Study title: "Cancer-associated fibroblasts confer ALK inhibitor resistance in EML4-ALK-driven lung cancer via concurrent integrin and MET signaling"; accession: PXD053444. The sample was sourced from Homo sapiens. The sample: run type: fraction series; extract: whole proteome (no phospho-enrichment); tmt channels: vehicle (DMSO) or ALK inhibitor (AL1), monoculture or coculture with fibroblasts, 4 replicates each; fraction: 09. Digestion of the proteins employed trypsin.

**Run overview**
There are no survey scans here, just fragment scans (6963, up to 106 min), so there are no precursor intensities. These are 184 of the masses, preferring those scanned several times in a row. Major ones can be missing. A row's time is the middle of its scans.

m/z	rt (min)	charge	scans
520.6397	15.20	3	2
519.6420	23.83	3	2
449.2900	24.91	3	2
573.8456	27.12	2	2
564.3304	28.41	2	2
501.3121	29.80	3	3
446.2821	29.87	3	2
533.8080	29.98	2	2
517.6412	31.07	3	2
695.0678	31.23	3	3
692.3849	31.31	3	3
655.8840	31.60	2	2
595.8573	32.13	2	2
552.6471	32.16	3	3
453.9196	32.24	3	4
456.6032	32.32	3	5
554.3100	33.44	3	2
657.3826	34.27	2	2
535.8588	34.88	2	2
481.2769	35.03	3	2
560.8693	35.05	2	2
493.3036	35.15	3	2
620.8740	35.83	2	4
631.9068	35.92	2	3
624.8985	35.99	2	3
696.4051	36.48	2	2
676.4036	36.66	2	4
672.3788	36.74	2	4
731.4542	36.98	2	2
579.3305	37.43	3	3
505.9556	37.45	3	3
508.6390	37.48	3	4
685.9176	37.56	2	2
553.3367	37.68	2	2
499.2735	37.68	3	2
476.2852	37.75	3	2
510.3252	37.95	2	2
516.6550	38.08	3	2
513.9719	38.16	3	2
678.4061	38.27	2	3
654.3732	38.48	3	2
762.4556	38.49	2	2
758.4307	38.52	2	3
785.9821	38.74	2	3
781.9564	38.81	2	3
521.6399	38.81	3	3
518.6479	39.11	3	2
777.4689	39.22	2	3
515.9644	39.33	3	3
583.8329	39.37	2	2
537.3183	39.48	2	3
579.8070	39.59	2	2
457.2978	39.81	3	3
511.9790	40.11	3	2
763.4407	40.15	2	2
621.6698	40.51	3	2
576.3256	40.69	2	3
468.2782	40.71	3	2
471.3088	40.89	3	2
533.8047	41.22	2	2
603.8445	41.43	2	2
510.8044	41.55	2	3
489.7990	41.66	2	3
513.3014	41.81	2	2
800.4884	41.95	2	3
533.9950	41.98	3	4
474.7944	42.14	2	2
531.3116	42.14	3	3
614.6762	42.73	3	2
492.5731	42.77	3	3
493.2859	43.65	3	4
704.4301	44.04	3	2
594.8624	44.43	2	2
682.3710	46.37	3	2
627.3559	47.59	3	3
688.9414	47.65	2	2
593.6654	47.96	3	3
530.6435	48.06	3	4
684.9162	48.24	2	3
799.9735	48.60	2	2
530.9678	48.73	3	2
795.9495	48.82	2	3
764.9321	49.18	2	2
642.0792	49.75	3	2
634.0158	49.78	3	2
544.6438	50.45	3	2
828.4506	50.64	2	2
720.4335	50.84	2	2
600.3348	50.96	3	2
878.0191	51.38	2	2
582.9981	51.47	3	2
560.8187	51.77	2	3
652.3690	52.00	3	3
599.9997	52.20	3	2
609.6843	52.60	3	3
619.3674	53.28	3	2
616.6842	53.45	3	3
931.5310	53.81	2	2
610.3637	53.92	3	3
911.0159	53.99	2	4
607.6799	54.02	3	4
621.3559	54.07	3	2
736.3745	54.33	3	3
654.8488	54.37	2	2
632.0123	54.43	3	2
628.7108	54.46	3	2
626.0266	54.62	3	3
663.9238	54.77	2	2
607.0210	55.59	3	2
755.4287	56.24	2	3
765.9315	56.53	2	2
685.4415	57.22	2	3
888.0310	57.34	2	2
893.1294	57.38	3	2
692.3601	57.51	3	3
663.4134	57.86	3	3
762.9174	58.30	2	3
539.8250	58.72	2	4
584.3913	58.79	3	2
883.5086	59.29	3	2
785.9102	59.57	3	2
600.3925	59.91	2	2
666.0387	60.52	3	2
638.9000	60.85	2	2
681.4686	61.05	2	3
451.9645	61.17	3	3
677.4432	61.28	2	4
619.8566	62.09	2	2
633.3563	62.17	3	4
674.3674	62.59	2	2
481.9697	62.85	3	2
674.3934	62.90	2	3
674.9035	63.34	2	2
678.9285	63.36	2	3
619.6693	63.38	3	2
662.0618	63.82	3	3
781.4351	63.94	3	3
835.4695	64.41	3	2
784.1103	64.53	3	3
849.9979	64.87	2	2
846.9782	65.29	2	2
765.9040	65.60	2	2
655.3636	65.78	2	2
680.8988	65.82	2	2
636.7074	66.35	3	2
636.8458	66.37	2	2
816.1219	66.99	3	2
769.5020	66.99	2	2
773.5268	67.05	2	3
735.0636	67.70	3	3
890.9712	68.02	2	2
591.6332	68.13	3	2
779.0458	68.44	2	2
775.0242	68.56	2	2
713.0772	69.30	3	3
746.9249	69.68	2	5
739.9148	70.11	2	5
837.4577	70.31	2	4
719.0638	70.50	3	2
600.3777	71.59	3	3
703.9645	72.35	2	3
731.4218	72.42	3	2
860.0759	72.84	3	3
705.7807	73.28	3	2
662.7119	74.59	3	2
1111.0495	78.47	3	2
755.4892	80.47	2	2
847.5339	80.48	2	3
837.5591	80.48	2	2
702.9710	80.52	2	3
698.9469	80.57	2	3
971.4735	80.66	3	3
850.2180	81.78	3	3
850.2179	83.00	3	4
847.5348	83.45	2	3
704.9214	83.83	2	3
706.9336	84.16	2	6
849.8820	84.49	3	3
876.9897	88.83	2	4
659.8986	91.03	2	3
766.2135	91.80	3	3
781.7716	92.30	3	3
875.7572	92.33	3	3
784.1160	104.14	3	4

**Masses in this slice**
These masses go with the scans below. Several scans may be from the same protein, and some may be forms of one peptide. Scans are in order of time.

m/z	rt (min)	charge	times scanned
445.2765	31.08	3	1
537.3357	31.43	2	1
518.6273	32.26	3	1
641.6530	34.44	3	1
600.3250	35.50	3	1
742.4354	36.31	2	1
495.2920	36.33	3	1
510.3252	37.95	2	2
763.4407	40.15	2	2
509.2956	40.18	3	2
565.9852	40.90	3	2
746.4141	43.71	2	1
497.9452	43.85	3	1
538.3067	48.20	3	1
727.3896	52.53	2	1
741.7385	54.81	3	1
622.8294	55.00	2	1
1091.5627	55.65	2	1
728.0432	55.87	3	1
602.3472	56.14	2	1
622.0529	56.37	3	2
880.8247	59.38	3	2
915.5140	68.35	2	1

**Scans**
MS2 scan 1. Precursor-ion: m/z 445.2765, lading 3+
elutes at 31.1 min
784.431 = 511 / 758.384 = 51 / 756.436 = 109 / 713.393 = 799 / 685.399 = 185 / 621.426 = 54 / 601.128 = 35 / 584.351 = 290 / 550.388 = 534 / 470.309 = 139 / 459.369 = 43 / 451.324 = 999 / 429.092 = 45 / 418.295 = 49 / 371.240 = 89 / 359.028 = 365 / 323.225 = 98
Potential peptides:
- RLTVNEAVK[TMTpro]: very high
Marked peaks:
ion	m/z
b3	371.240
y1	451.324
b4	470.309
y2	550.388
b5	584.351
y3	621.426
a6	685.399
b6	713.393
a7	756.436
b7	784.431

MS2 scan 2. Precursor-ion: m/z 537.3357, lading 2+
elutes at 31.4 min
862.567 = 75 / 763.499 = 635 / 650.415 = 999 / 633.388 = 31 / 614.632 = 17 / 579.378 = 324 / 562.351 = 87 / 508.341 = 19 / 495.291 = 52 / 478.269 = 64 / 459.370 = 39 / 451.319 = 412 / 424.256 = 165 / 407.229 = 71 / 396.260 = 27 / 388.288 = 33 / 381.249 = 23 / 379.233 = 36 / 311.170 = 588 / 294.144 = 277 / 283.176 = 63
Potential peptides:
- NPVIAQK[TMTpro]: very high
Marked peaks:
ion	m/z
a3	283.176
b3-NH3	294.144
b3	311.170
int(PVIA)	381.249
a4	396.260
b4-NH3	407.229
b4	424.256
y1	451.319
b5-NH3	478.269
b5	495.291
y2-NH3	562.351
y2	579.378
y3-NH3	633.388
y3	650.415
y4	763.499
y5	862.567

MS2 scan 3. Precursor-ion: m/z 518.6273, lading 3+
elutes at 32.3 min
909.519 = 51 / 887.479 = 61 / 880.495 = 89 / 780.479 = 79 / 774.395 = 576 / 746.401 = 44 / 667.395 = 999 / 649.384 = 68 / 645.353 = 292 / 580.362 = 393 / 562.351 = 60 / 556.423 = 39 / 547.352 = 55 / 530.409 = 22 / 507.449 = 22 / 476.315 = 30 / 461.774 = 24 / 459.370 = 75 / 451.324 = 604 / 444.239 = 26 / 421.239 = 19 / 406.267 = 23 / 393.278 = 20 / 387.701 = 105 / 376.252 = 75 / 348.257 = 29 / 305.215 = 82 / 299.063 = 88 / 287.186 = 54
Potential peptides:
- [TMTpro]-EGPGEITDK[TMTpro]: very high
Marked peaks:
ion	m/z
intact tag	305.215
y1	451.324
b4	645.353
y3-H2O	649.384
y3	667.395
a5	746.401
b5	774.395
y4	780.479
b6	887.479
y5	909.519

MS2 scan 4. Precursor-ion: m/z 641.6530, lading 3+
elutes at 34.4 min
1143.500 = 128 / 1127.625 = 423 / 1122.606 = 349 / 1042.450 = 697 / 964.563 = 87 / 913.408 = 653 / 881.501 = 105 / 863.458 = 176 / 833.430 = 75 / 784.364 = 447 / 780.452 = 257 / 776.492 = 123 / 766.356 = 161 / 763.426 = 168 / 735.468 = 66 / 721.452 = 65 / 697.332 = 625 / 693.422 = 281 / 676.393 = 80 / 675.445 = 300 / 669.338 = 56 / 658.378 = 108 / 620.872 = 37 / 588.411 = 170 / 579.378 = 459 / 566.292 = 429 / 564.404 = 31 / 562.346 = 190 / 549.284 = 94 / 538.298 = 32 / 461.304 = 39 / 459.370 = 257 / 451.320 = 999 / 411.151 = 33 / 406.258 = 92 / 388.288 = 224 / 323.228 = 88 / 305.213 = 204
Potential peptides:
- [TMTpro]-TC[Carbamidomethyl]MSEETSNQK[TMTpro]: very high
Marked peaks:
ion	m/z
intact tag	305.213
b1	406.258
y1	451.320
a2	538.298
y2-NH3	562.346
b2	566.292
y2	579.378
a3	669.338
y3-NH3	676.393
y3	693.422
b3	697.332
y4-NH3	763.426
b4-H2O	766.356
y4	780.452
b4	784.364
y5	881.501
b5	913.408
b6	1042.450
b7	1143.500

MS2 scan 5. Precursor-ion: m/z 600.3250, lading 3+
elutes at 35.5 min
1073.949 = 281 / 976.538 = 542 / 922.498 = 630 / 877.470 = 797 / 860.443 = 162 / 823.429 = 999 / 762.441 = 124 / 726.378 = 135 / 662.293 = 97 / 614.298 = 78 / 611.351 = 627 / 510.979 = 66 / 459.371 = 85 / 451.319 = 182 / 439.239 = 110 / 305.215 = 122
Potential peptides:
- [TMTpro]-RVSDDVPDC[Carbamidomethyl]K[TMTpro]: very high
Marked peaks:
ion	m/z
intact tag	305.215
b5++	439.239
y1	451.319
y2	611.351
y3	726.378
b4	762.441
y4	823.429
b5-NH3	860.443
b5	877.470
y5	922.498
b6	976.538

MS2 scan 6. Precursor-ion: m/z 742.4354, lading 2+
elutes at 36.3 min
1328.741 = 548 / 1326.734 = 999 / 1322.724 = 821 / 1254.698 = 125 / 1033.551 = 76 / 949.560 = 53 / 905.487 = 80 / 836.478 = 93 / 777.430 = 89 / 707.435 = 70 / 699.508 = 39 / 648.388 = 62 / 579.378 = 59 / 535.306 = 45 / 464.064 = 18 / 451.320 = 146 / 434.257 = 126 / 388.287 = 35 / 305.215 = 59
Potential peptides:
- [TMTpro]-ETLEQQK[TMTpro]: very high
Marked peaks:
ion	m/z
intact tag	305.215
b1	434.257
y1	451.320
b2	535.306
y2	579.378
b3	648.388
y3	707.435
b4	777.430
y4	836.478
b5	905.487
y5	949.560
b6	1033.551

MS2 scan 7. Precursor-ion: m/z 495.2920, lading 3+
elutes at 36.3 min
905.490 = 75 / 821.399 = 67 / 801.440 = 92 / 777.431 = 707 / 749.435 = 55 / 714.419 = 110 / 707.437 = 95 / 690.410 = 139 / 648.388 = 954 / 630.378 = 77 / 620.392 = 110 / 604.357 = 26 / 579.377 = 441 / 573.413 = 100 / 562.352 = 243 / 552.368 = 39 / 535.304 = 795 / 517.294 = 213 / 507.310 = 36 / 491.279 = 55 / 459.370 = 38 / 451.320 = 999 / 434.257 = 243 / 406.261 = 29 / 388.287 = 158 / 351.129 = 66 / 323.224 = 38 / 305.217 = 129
Same neutral mass as scan 6, in a different charge state and at about the same time. Recurring here: scan 6's b1, b2, b3, b4, b5, y1, y2 and y3.
Potential peptides:
- [TMTpro]-ETLEQQK[TMTpro]: very high
Marked peaks:
ion	m/z
intact tag	305.217
a1	406.261
b1	434.257
y1	451.320
a2	507.310
b2-H2O	517.294
b2	535.304
y2-NH3	562.352
y2	579.377
a3	620.392
b3-H2O	630.378
b3	648.388
y3-NH3	690.410
y3	707.437
a4	749.435
b4	777.431
b5	905.490

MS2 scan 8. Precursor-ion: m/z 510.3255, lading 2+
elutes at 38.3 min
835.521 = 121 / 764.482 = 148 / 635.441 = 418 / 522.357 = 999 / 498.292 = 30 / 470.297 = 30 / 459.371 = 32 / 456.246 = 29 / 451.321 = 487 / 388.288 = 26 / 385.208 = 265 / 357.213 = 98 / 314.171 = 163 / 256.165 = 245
Potential peptides:
- ALAEIAK[TMTpro]: low
- ALAELAK[TMTpro]: low
I/L variants: identical fragment masses.
Marked peaks, taking the likeliest candidate:
ion	m/z
b3	256.165
int(LAE)	314.171
a4	357.213
b4	385.208
y1	451.321
a5	470.297
b5	498.292
y2	522.357
y3	635.441
y4	764.482
y5	835.521

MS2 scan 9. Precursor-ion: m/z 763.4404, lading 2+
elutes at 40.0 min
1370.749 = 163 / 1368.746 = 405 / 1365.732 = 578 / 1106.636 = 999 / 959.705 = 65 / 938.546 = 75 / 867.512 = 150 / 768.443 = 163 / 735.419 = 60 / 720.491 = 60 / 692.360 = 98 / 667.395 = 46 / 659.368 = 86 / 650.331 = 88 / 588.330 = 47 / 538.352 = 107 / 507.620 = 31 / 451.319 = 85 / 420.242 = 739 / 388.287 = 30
Potential peptides:
- [TMTpro]-DPAAVTESK[TMTpro]: very high
Marked peaks:
ion	m/z
b1	420.242
y1	451.319
y2	538.352
b3	588.330
b4	659.368
y3	667.395
y4	768.443
y5	867.512
y6	938.546
y8	1106.636

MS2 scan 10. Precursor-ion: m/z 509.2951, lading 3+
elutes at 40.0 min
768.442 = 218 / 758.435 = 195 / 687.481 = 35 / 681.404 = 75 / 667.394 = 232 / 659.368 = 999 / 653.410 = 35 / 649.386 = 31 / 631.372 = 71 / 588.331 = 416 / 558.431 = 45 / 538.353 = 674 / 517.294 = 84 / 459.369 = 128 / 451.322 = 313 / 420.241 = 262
The same neutral mass as scan 9, in a different charge state and at about the same time. The peaks in common include scan 9's b1, b3, b4, y1, y2, y3 and y4.
Potential peptides:
- [TMTpro]-DPAAVTESK[TMTpro]: very high
Marked peaks:
ion	m/z
b1	420.241
y1	451.322
b2	517.294
y2	538.353
b3	588.331
a4	631.372
y3-H2O	649.386
b4	659.368
y3	667.394
b5	758.435
y4	768.442

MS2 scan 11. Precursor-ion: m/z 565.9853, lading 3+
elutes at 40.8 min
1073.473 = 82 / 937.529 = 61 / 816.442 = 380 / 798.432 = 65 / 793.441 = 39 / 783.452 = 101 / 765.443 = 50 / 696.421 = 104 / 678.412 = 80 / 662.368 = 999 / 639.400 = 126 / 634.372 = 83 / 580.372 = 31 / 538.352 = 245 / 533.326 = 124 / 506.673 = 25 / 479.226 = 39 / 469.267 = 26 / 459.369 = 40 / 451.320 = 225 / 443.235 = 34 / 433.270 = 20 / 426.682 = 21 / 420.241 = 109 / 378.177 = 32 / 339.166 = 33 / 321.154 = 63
Potential peptides:
- [TMTpro]-DLEPGPSGTSK[TMTpro]: very high
Marked peaks:
ion	m/z
int(PGPS)	339.166
b1	420.241
y1	451.320
y7++	469.267
b2	533.326
y2	538.352
a3	634.372
y3	639.400
b3	662.368
y4-H2O	678.412
y4	696.421
y5-H2O	765.443
y5	783.452
b5-H2O	798.432
b5	816.442
y7	937.529

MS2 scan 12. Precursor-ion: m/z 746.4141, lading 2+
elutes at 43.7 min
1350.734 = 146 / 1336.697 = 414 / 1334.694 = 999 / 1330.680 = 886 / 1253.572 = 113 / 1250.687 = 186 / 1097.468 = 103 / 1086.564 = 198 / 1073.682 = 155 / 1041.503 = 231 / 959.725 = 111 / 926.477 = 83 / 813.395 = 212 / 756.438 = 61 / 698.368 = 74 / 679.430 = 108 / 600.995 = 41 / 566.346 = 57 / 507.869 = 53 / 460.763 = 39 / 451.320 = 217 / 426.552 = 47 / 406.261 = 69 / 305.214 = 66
Potential peptides:
- [TMTpro]-TYEDIDK[TMTpro]: very high
Marked peaks:
ion	m/z
intact tag	305.214
b1	406.261
y1	451.320
y2	566.346
y3	679.430
b3	698.368
b4	813.395
b5	926.477
b6	1041.503
y6	1086.564

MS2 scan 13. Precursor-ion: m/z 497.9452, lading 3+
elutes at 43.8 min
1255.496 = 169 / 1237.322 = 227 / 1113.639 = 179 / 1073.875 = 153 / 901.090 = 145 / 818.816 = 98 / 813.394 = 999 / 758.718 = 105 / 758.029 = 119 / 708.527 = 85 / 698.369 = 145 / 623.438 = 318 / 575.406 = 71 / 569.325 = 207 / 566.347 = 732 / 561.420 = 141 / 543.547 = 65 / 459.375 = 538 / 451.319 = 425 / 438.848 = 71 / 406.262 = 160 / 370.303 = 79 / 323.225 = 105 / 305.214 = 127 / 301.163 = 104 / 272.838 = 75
The same neutral mass as scan 12, at another charge and at about the same time. Shared peaks include that scan's b1, b3, b4, y1 and y2.
Potential peptides:
- [TMTpro]-TYEDIDK[TMTpro]: very high
Marked peaks:
ion	m/z
intact tag	305.214
b1	406.262
y1	451.319
y2	566.347
b2	569.325
b3	698.369
b4	813.394

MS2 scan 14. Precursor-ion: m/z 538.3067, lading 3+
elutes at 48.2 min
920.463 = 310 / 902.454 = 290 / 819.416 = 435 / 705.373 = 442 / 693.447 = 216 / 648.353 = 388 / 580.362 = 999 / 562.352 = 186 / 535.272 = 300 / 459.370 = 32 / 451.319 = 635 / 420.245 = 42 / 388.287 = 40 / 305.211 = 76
Potential peptides:
- [TMTpro]-DDLGNTLEK[TMTpro]: very high
Marked peaks:
ion	m/z
b1	420.245
y1	451.319
b2	535.272
y2-H2O	562.352
y2	580.362
b3	648.353
y3	693.447
b4	705.373
b5	819.416
b6-H2O	902.454
b6	920.463

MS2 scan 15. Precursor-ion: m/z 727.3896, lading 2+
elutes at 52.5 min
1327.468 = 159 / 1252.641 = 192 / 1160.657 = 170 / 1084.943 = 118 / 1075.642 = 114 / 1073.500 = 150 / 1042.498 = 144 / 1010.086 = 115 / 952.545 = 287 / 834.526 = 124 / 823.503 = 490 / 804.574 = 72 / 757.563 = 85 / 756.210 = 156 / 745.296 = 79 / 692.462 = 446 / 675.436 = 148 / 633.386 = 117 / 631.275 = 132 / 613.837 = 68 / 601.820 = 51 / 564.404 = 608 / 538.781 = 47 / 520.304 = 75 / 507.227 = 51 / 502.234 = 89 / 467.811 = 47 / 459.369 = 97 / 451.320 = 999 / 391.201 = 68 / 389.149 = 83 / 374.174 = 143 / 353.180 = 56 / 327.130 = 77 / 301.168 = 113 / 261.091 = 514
Potential peptides:
- MELQEMQLK[TMTpro]: low
- MEIQEMQLK[TMTpro]: low
I/L variants: identical fragment masses.
Marked peaks, taking the likeliest candidate:
ion	m/z
b2	261.091
b3	374.174
int(QEM)	389.149
y1	451.320
b4	502.234
y2	564.404
b5	631.275
y3-NH3	675.436
y3	692.462
b6-NH3	745.296
y4	823.503
y5	952.545

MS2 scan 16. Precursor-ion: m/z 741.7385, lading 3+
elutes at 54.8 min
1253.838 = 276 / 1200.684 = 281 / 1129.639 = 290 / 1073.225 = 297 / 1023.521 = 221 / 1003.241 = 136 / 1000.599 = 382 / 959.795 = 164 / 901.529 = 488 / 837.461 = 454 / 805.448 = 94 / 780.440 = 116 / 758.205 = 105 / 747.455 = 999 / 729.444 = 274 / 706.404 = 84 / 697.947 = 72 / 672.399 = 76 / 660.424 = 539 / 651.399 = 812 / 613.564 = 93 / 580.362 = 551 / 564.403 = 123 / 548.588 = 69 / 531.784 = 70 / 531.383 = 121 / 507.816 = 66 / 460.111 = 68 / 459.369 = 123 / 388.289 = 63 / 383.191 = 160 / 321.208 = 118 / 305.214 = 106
Potential peptides:
- [TMTpro]-LLESPGVEAGEGEAEK[TMTpro]: very high
Marked peaks:
ion	m/z
intact tag	305.214
int(PGVE)	383.191
b2	531.383
y2	580.362
y3	651.399
b3	660.424
b4-H2O	729.444
b4	747.455
y4	780.440
y5	837.461
b6	901.529
b7	1000.599
y7	1023.521
b8	1129.639
b9	1200.684

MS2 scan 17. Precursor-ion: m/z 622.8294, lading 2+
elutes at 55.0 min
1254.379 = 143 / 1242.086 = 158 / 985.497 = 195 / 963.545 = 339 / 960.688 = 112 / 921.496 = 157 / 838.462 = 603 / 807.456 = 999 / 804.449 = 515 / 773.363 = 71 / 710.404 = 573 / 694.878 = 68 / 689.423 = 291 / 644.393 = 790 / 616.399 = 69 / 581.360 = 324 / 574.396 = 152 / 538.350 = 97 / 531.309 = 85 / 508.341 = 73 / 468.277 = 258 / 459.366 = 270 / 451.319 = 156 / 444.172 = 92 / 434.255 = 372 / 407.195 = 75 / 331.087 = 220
Potential peptides:
- [TMTpro]-YLEQM[Oxidation]QI: very high
Marked peaks:
ion	m/z
y3	407.195
b1	468.277
b2	581.360
b3	710.404
b4	838.462
b5-CH4SO	921.496
b5	985.497

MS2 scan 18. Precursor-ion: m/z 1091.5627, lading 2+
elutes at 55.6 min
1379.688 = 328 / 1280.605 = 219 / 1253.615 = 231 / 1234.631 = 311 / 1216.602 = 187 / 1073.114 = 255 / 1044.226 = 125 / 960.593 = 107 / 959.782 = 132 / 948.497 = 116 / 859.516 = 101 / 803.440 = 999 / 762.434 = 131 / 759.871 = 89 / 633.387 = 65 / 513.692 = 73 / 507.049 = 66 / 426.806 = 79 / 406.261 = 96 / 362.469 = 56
Potential peptides:
- [TMTpro]-TLNEADC[Carbamidomethyl]ATVPPAIRSY: high
Marked peaks:
ion	m/z
b1	406.261
b3	633.387
b4	762.434
y7	803.440
b6	948.497
y11-H2O	1216.602
y11	1234.631
b9	1280.605
b10	1379.688

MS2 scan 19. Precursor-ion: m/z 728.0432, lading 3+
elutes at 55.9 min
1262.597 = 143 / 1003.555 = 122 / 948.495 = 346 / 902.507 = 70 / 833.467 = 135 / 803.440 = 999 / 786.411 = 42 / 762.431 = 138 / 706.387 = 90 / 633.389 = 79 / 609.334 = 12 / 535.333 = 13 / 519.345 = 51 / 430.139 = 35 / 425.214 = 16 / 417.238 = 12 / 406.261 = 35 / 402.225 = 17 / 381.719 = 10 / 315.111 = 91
Same neutral mass as scan 18, at another charge and at about the same time. Recurring here: scan 18's b1, b3, b4, b6 and y7.
Potential peptides:
- [TMTpro]-TLNEADC[Carbamidomethyl]ATVPPAIRSY: very high
Marked peaks:
ion	m/z
y7++	402.225
b1	406.261
y3	425.214
b2	519.345
int(PPAIR)	535.333
y5	609.334
b3	633.389
y6	706.387
b4	762.431
y7-NH3	786.411
y7	803.440
b5	833.467
y8	902.507
b6	948.495
y9	1003.555
b9-H2O	1262.597

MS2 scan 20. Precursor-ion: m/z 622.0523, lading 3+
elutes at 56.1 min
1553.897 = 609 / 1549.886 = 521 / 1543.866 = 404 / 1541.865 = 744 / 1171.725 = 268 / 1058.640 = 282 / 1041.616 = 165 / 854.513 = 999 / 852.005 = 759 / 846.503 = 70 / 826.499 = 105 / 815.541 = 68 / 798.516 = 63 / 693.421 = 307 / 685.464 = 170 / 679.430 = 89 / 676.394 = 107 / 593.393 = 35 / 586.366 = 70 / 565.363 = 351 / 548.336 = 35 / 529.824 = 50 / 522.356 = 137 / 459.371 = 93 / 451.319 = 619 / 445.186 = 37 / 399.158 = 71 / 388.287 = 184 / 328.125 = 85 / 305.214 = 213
Potential peptides:
- [TMTpro]-QRLLGWIQNK[TMTpro]: high
Marked peaks:
ion	m/z
intact tag	305.214
y1	451.319
b6++	529.824
y2-NH3	548.336
y2	565.363
b7++	586.366
y3-NH3	676.394
y3	693.421
b4-NH3	798.516
b4	815.541
b6-NH3	1041.616
b6	1058.640
b7	1171.725

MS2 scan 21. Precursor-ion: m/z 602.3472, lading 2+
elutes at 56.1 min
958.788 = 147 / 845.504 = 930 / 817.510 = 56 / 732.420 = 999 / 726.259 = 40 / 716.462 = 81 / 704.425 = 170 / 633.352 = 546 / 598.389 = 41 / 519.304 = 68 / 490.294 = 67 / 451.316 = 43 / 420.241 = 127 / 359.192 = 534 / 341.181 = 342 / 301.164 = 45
Potential peptides:
- [TMTpro]-DVNVIPATA: very high
Marked peaks:
ion	m/z
y4-H2O	341.181
y4	359.192
b1	420.241
b2	519.304
b3	633.352
a4	704.425
b4	732.420
a5	817.510
b5	845.504

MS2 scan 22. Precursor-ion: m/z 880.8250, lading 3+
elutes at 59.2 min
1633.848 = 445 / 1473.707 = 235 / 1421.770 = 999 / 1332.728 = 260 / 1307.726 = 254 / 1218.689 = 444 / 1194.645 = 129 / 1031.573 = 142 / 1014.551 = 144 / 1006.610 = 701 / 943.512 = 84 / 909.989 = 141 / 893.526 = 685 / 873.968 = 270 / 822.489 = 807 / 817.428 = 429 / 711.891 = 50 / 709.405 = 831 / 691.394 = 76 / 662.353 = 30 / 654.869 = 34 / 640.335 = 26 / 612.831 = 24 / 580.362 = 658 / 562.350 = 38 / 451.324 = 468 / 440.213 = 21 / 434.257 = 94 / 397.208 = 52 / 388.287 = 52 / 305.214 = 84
Potential peptides:
- [TMTpro]-EQERLAYINPDLALEEK[TMTpro] at M+1: very high
Marked peaks:
ion	m/z
intact tag	305.214
int(PDLA)	397.208
b1	434.257
int(INPD)	440.213
y1	451.324
y2-H2O	562.350
y2	580.362
y3-H2O	691.394
y3	709.405
b11++	817.428
y4	822.489
b12++	873.968
y5	893.526
b5-NH3	943.512
y6	1006.610
b6-NH3	1014.551
b6	1031.573
b7	1194.645
y8	1218.689
b8	1307.726
y9	1332.728
b9	1421.770
b11	1633.848

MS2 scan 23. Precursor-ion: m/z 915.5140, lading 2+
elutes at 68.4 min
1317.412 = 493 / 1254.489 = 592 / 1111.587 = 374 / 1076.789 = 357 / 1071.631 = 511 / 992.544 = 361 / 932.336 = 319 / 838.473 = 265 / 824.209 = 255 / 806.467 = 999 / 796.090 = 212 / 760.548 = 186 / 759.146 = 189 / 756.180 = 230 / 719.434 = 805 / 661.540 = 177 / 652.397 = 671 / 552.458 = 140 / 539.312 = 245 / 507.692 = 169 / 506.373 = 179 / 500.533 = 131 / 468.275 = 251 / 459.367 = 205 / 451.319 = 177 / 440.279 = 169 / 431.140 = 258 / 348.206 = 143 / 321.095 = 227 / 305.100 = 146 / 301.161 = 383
Potential peptides:
- [TMTpro]-YALWWSPNGK[TMTpro]: very high
Marked peaks:
ion	m/z
a1	440.279
y1	451.319
b1	468.275
b2	539.312
b3	652.397
y4	719.434
y5	806.467
b4	838.473
y6	992.544
b6	1111.587

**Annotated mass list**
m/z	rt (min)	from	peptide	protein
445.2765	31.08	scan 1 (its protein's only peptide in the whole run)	RLTVNEAVK[TMTpro]	PLEC (rests on one peptide)
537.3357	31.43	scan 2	NPVIAQK[TMTpro]	STIP1
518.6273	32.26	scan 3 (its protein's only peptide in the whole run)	[TMTpro]-EGPGEITDK[TMTpro]	ANK3 (rests on one peptide)
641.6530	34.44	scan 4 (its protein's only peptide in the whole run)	[TMTpro]-TC[Carbamidomethyl]MSEETSNQK[TMTpro]	VEZF1 (rests on one peptide)
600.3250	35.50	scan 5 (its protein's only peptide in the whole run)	[TMTpro]-RVSDDVPDC[Carbamidomethyl]K[TMTpro]	INTS9 (rests on one peptide)
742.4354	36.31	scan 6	[TMTpro]-ETLEQQK[TMTpro]	COPA
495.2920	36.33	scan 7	[TMTpro]-ETLEQQK[TMTpro]	COPA
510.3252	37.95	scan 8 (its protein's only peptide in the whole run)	ALAEIAK[TMTpro] (I or L uncertain)	SFPQ (or a close relative) (rests on one peptide)
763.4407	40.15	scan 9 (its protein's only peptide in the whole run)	[TMTpro]-DPAAVTESK[TMTpro]	HM13 (rests on one peptide)
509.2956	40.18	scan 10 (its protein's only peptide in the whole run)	[TMTpro]-DPAAVTESK[TMTpro]	HM13 (rests on one peptide)
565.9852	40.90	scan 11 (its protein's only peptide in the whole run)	[TMTpro]-DLEPGPSGTSK[TMTpro]	SYMPK (rests on one peptide)
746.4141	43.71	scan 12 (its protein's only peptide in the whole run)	[TMTpro]-TYEDIDK[TMTpro]	MRPS22 (rests on one peptide)
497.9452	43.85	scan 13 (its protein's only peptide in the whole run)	[TMTpro]-TYEDIDK[TMTpro]	MRPS22 (rests on one peptide)
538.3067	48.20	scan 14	[TMTpro]-DDLGNTLEK[TMTpro]	a variant or close relative of MACROH2A1
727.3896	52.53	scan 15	MELQEMQLK[TMTpro] (I or L uncertain)	TPM4 (or a close relative)
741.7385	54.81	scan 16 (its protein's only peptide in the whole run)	[TMTpro]-LLESPGVEAGEGEAEK[TMTpro]	PPP1R18 (rests on one peptide)
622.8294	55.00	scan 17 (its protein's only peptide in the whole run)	[TMTpro]-YLEQM[Oxidation]QI	APLP2 (rests on one peptide)
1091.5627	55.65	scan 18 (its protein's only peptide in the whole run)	[TMTpro]-TLNEADC[Carbamidomethyl]ATVPPAIRSY	SDHA (rests on one peptide)
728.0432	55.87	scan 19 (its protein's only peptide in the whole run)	[TMTpro]-TLNEADC[Carbamidomethyl]ATVPPAIRSY	SDHA (rests on one peptide)
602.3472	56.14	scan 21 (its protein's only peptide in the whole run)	[TMTpro]-DVNVIPATA	FCGRT (rests on one peptide)
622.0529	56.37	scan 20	[TMTpro]-QRLLGWIQNK[TMTpro]	FLNA (or a close relative)
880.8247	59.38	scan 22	[TMTpro]-EQERLAYINPDLALEEK[TMTpro] at M+1	STIP1
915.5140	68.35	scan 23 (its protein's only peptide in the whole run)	[TMTpro]-YALWWSPNGK[TMTpro]	FAP (rests on one peptide)

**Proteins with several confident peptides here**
- Scans 2 and 22: 2 peptides of Stress-induced-phosphoprotein 1 (STIP1, P31948). These scans cover residues 348-364 and 524-530 of its 543 residues.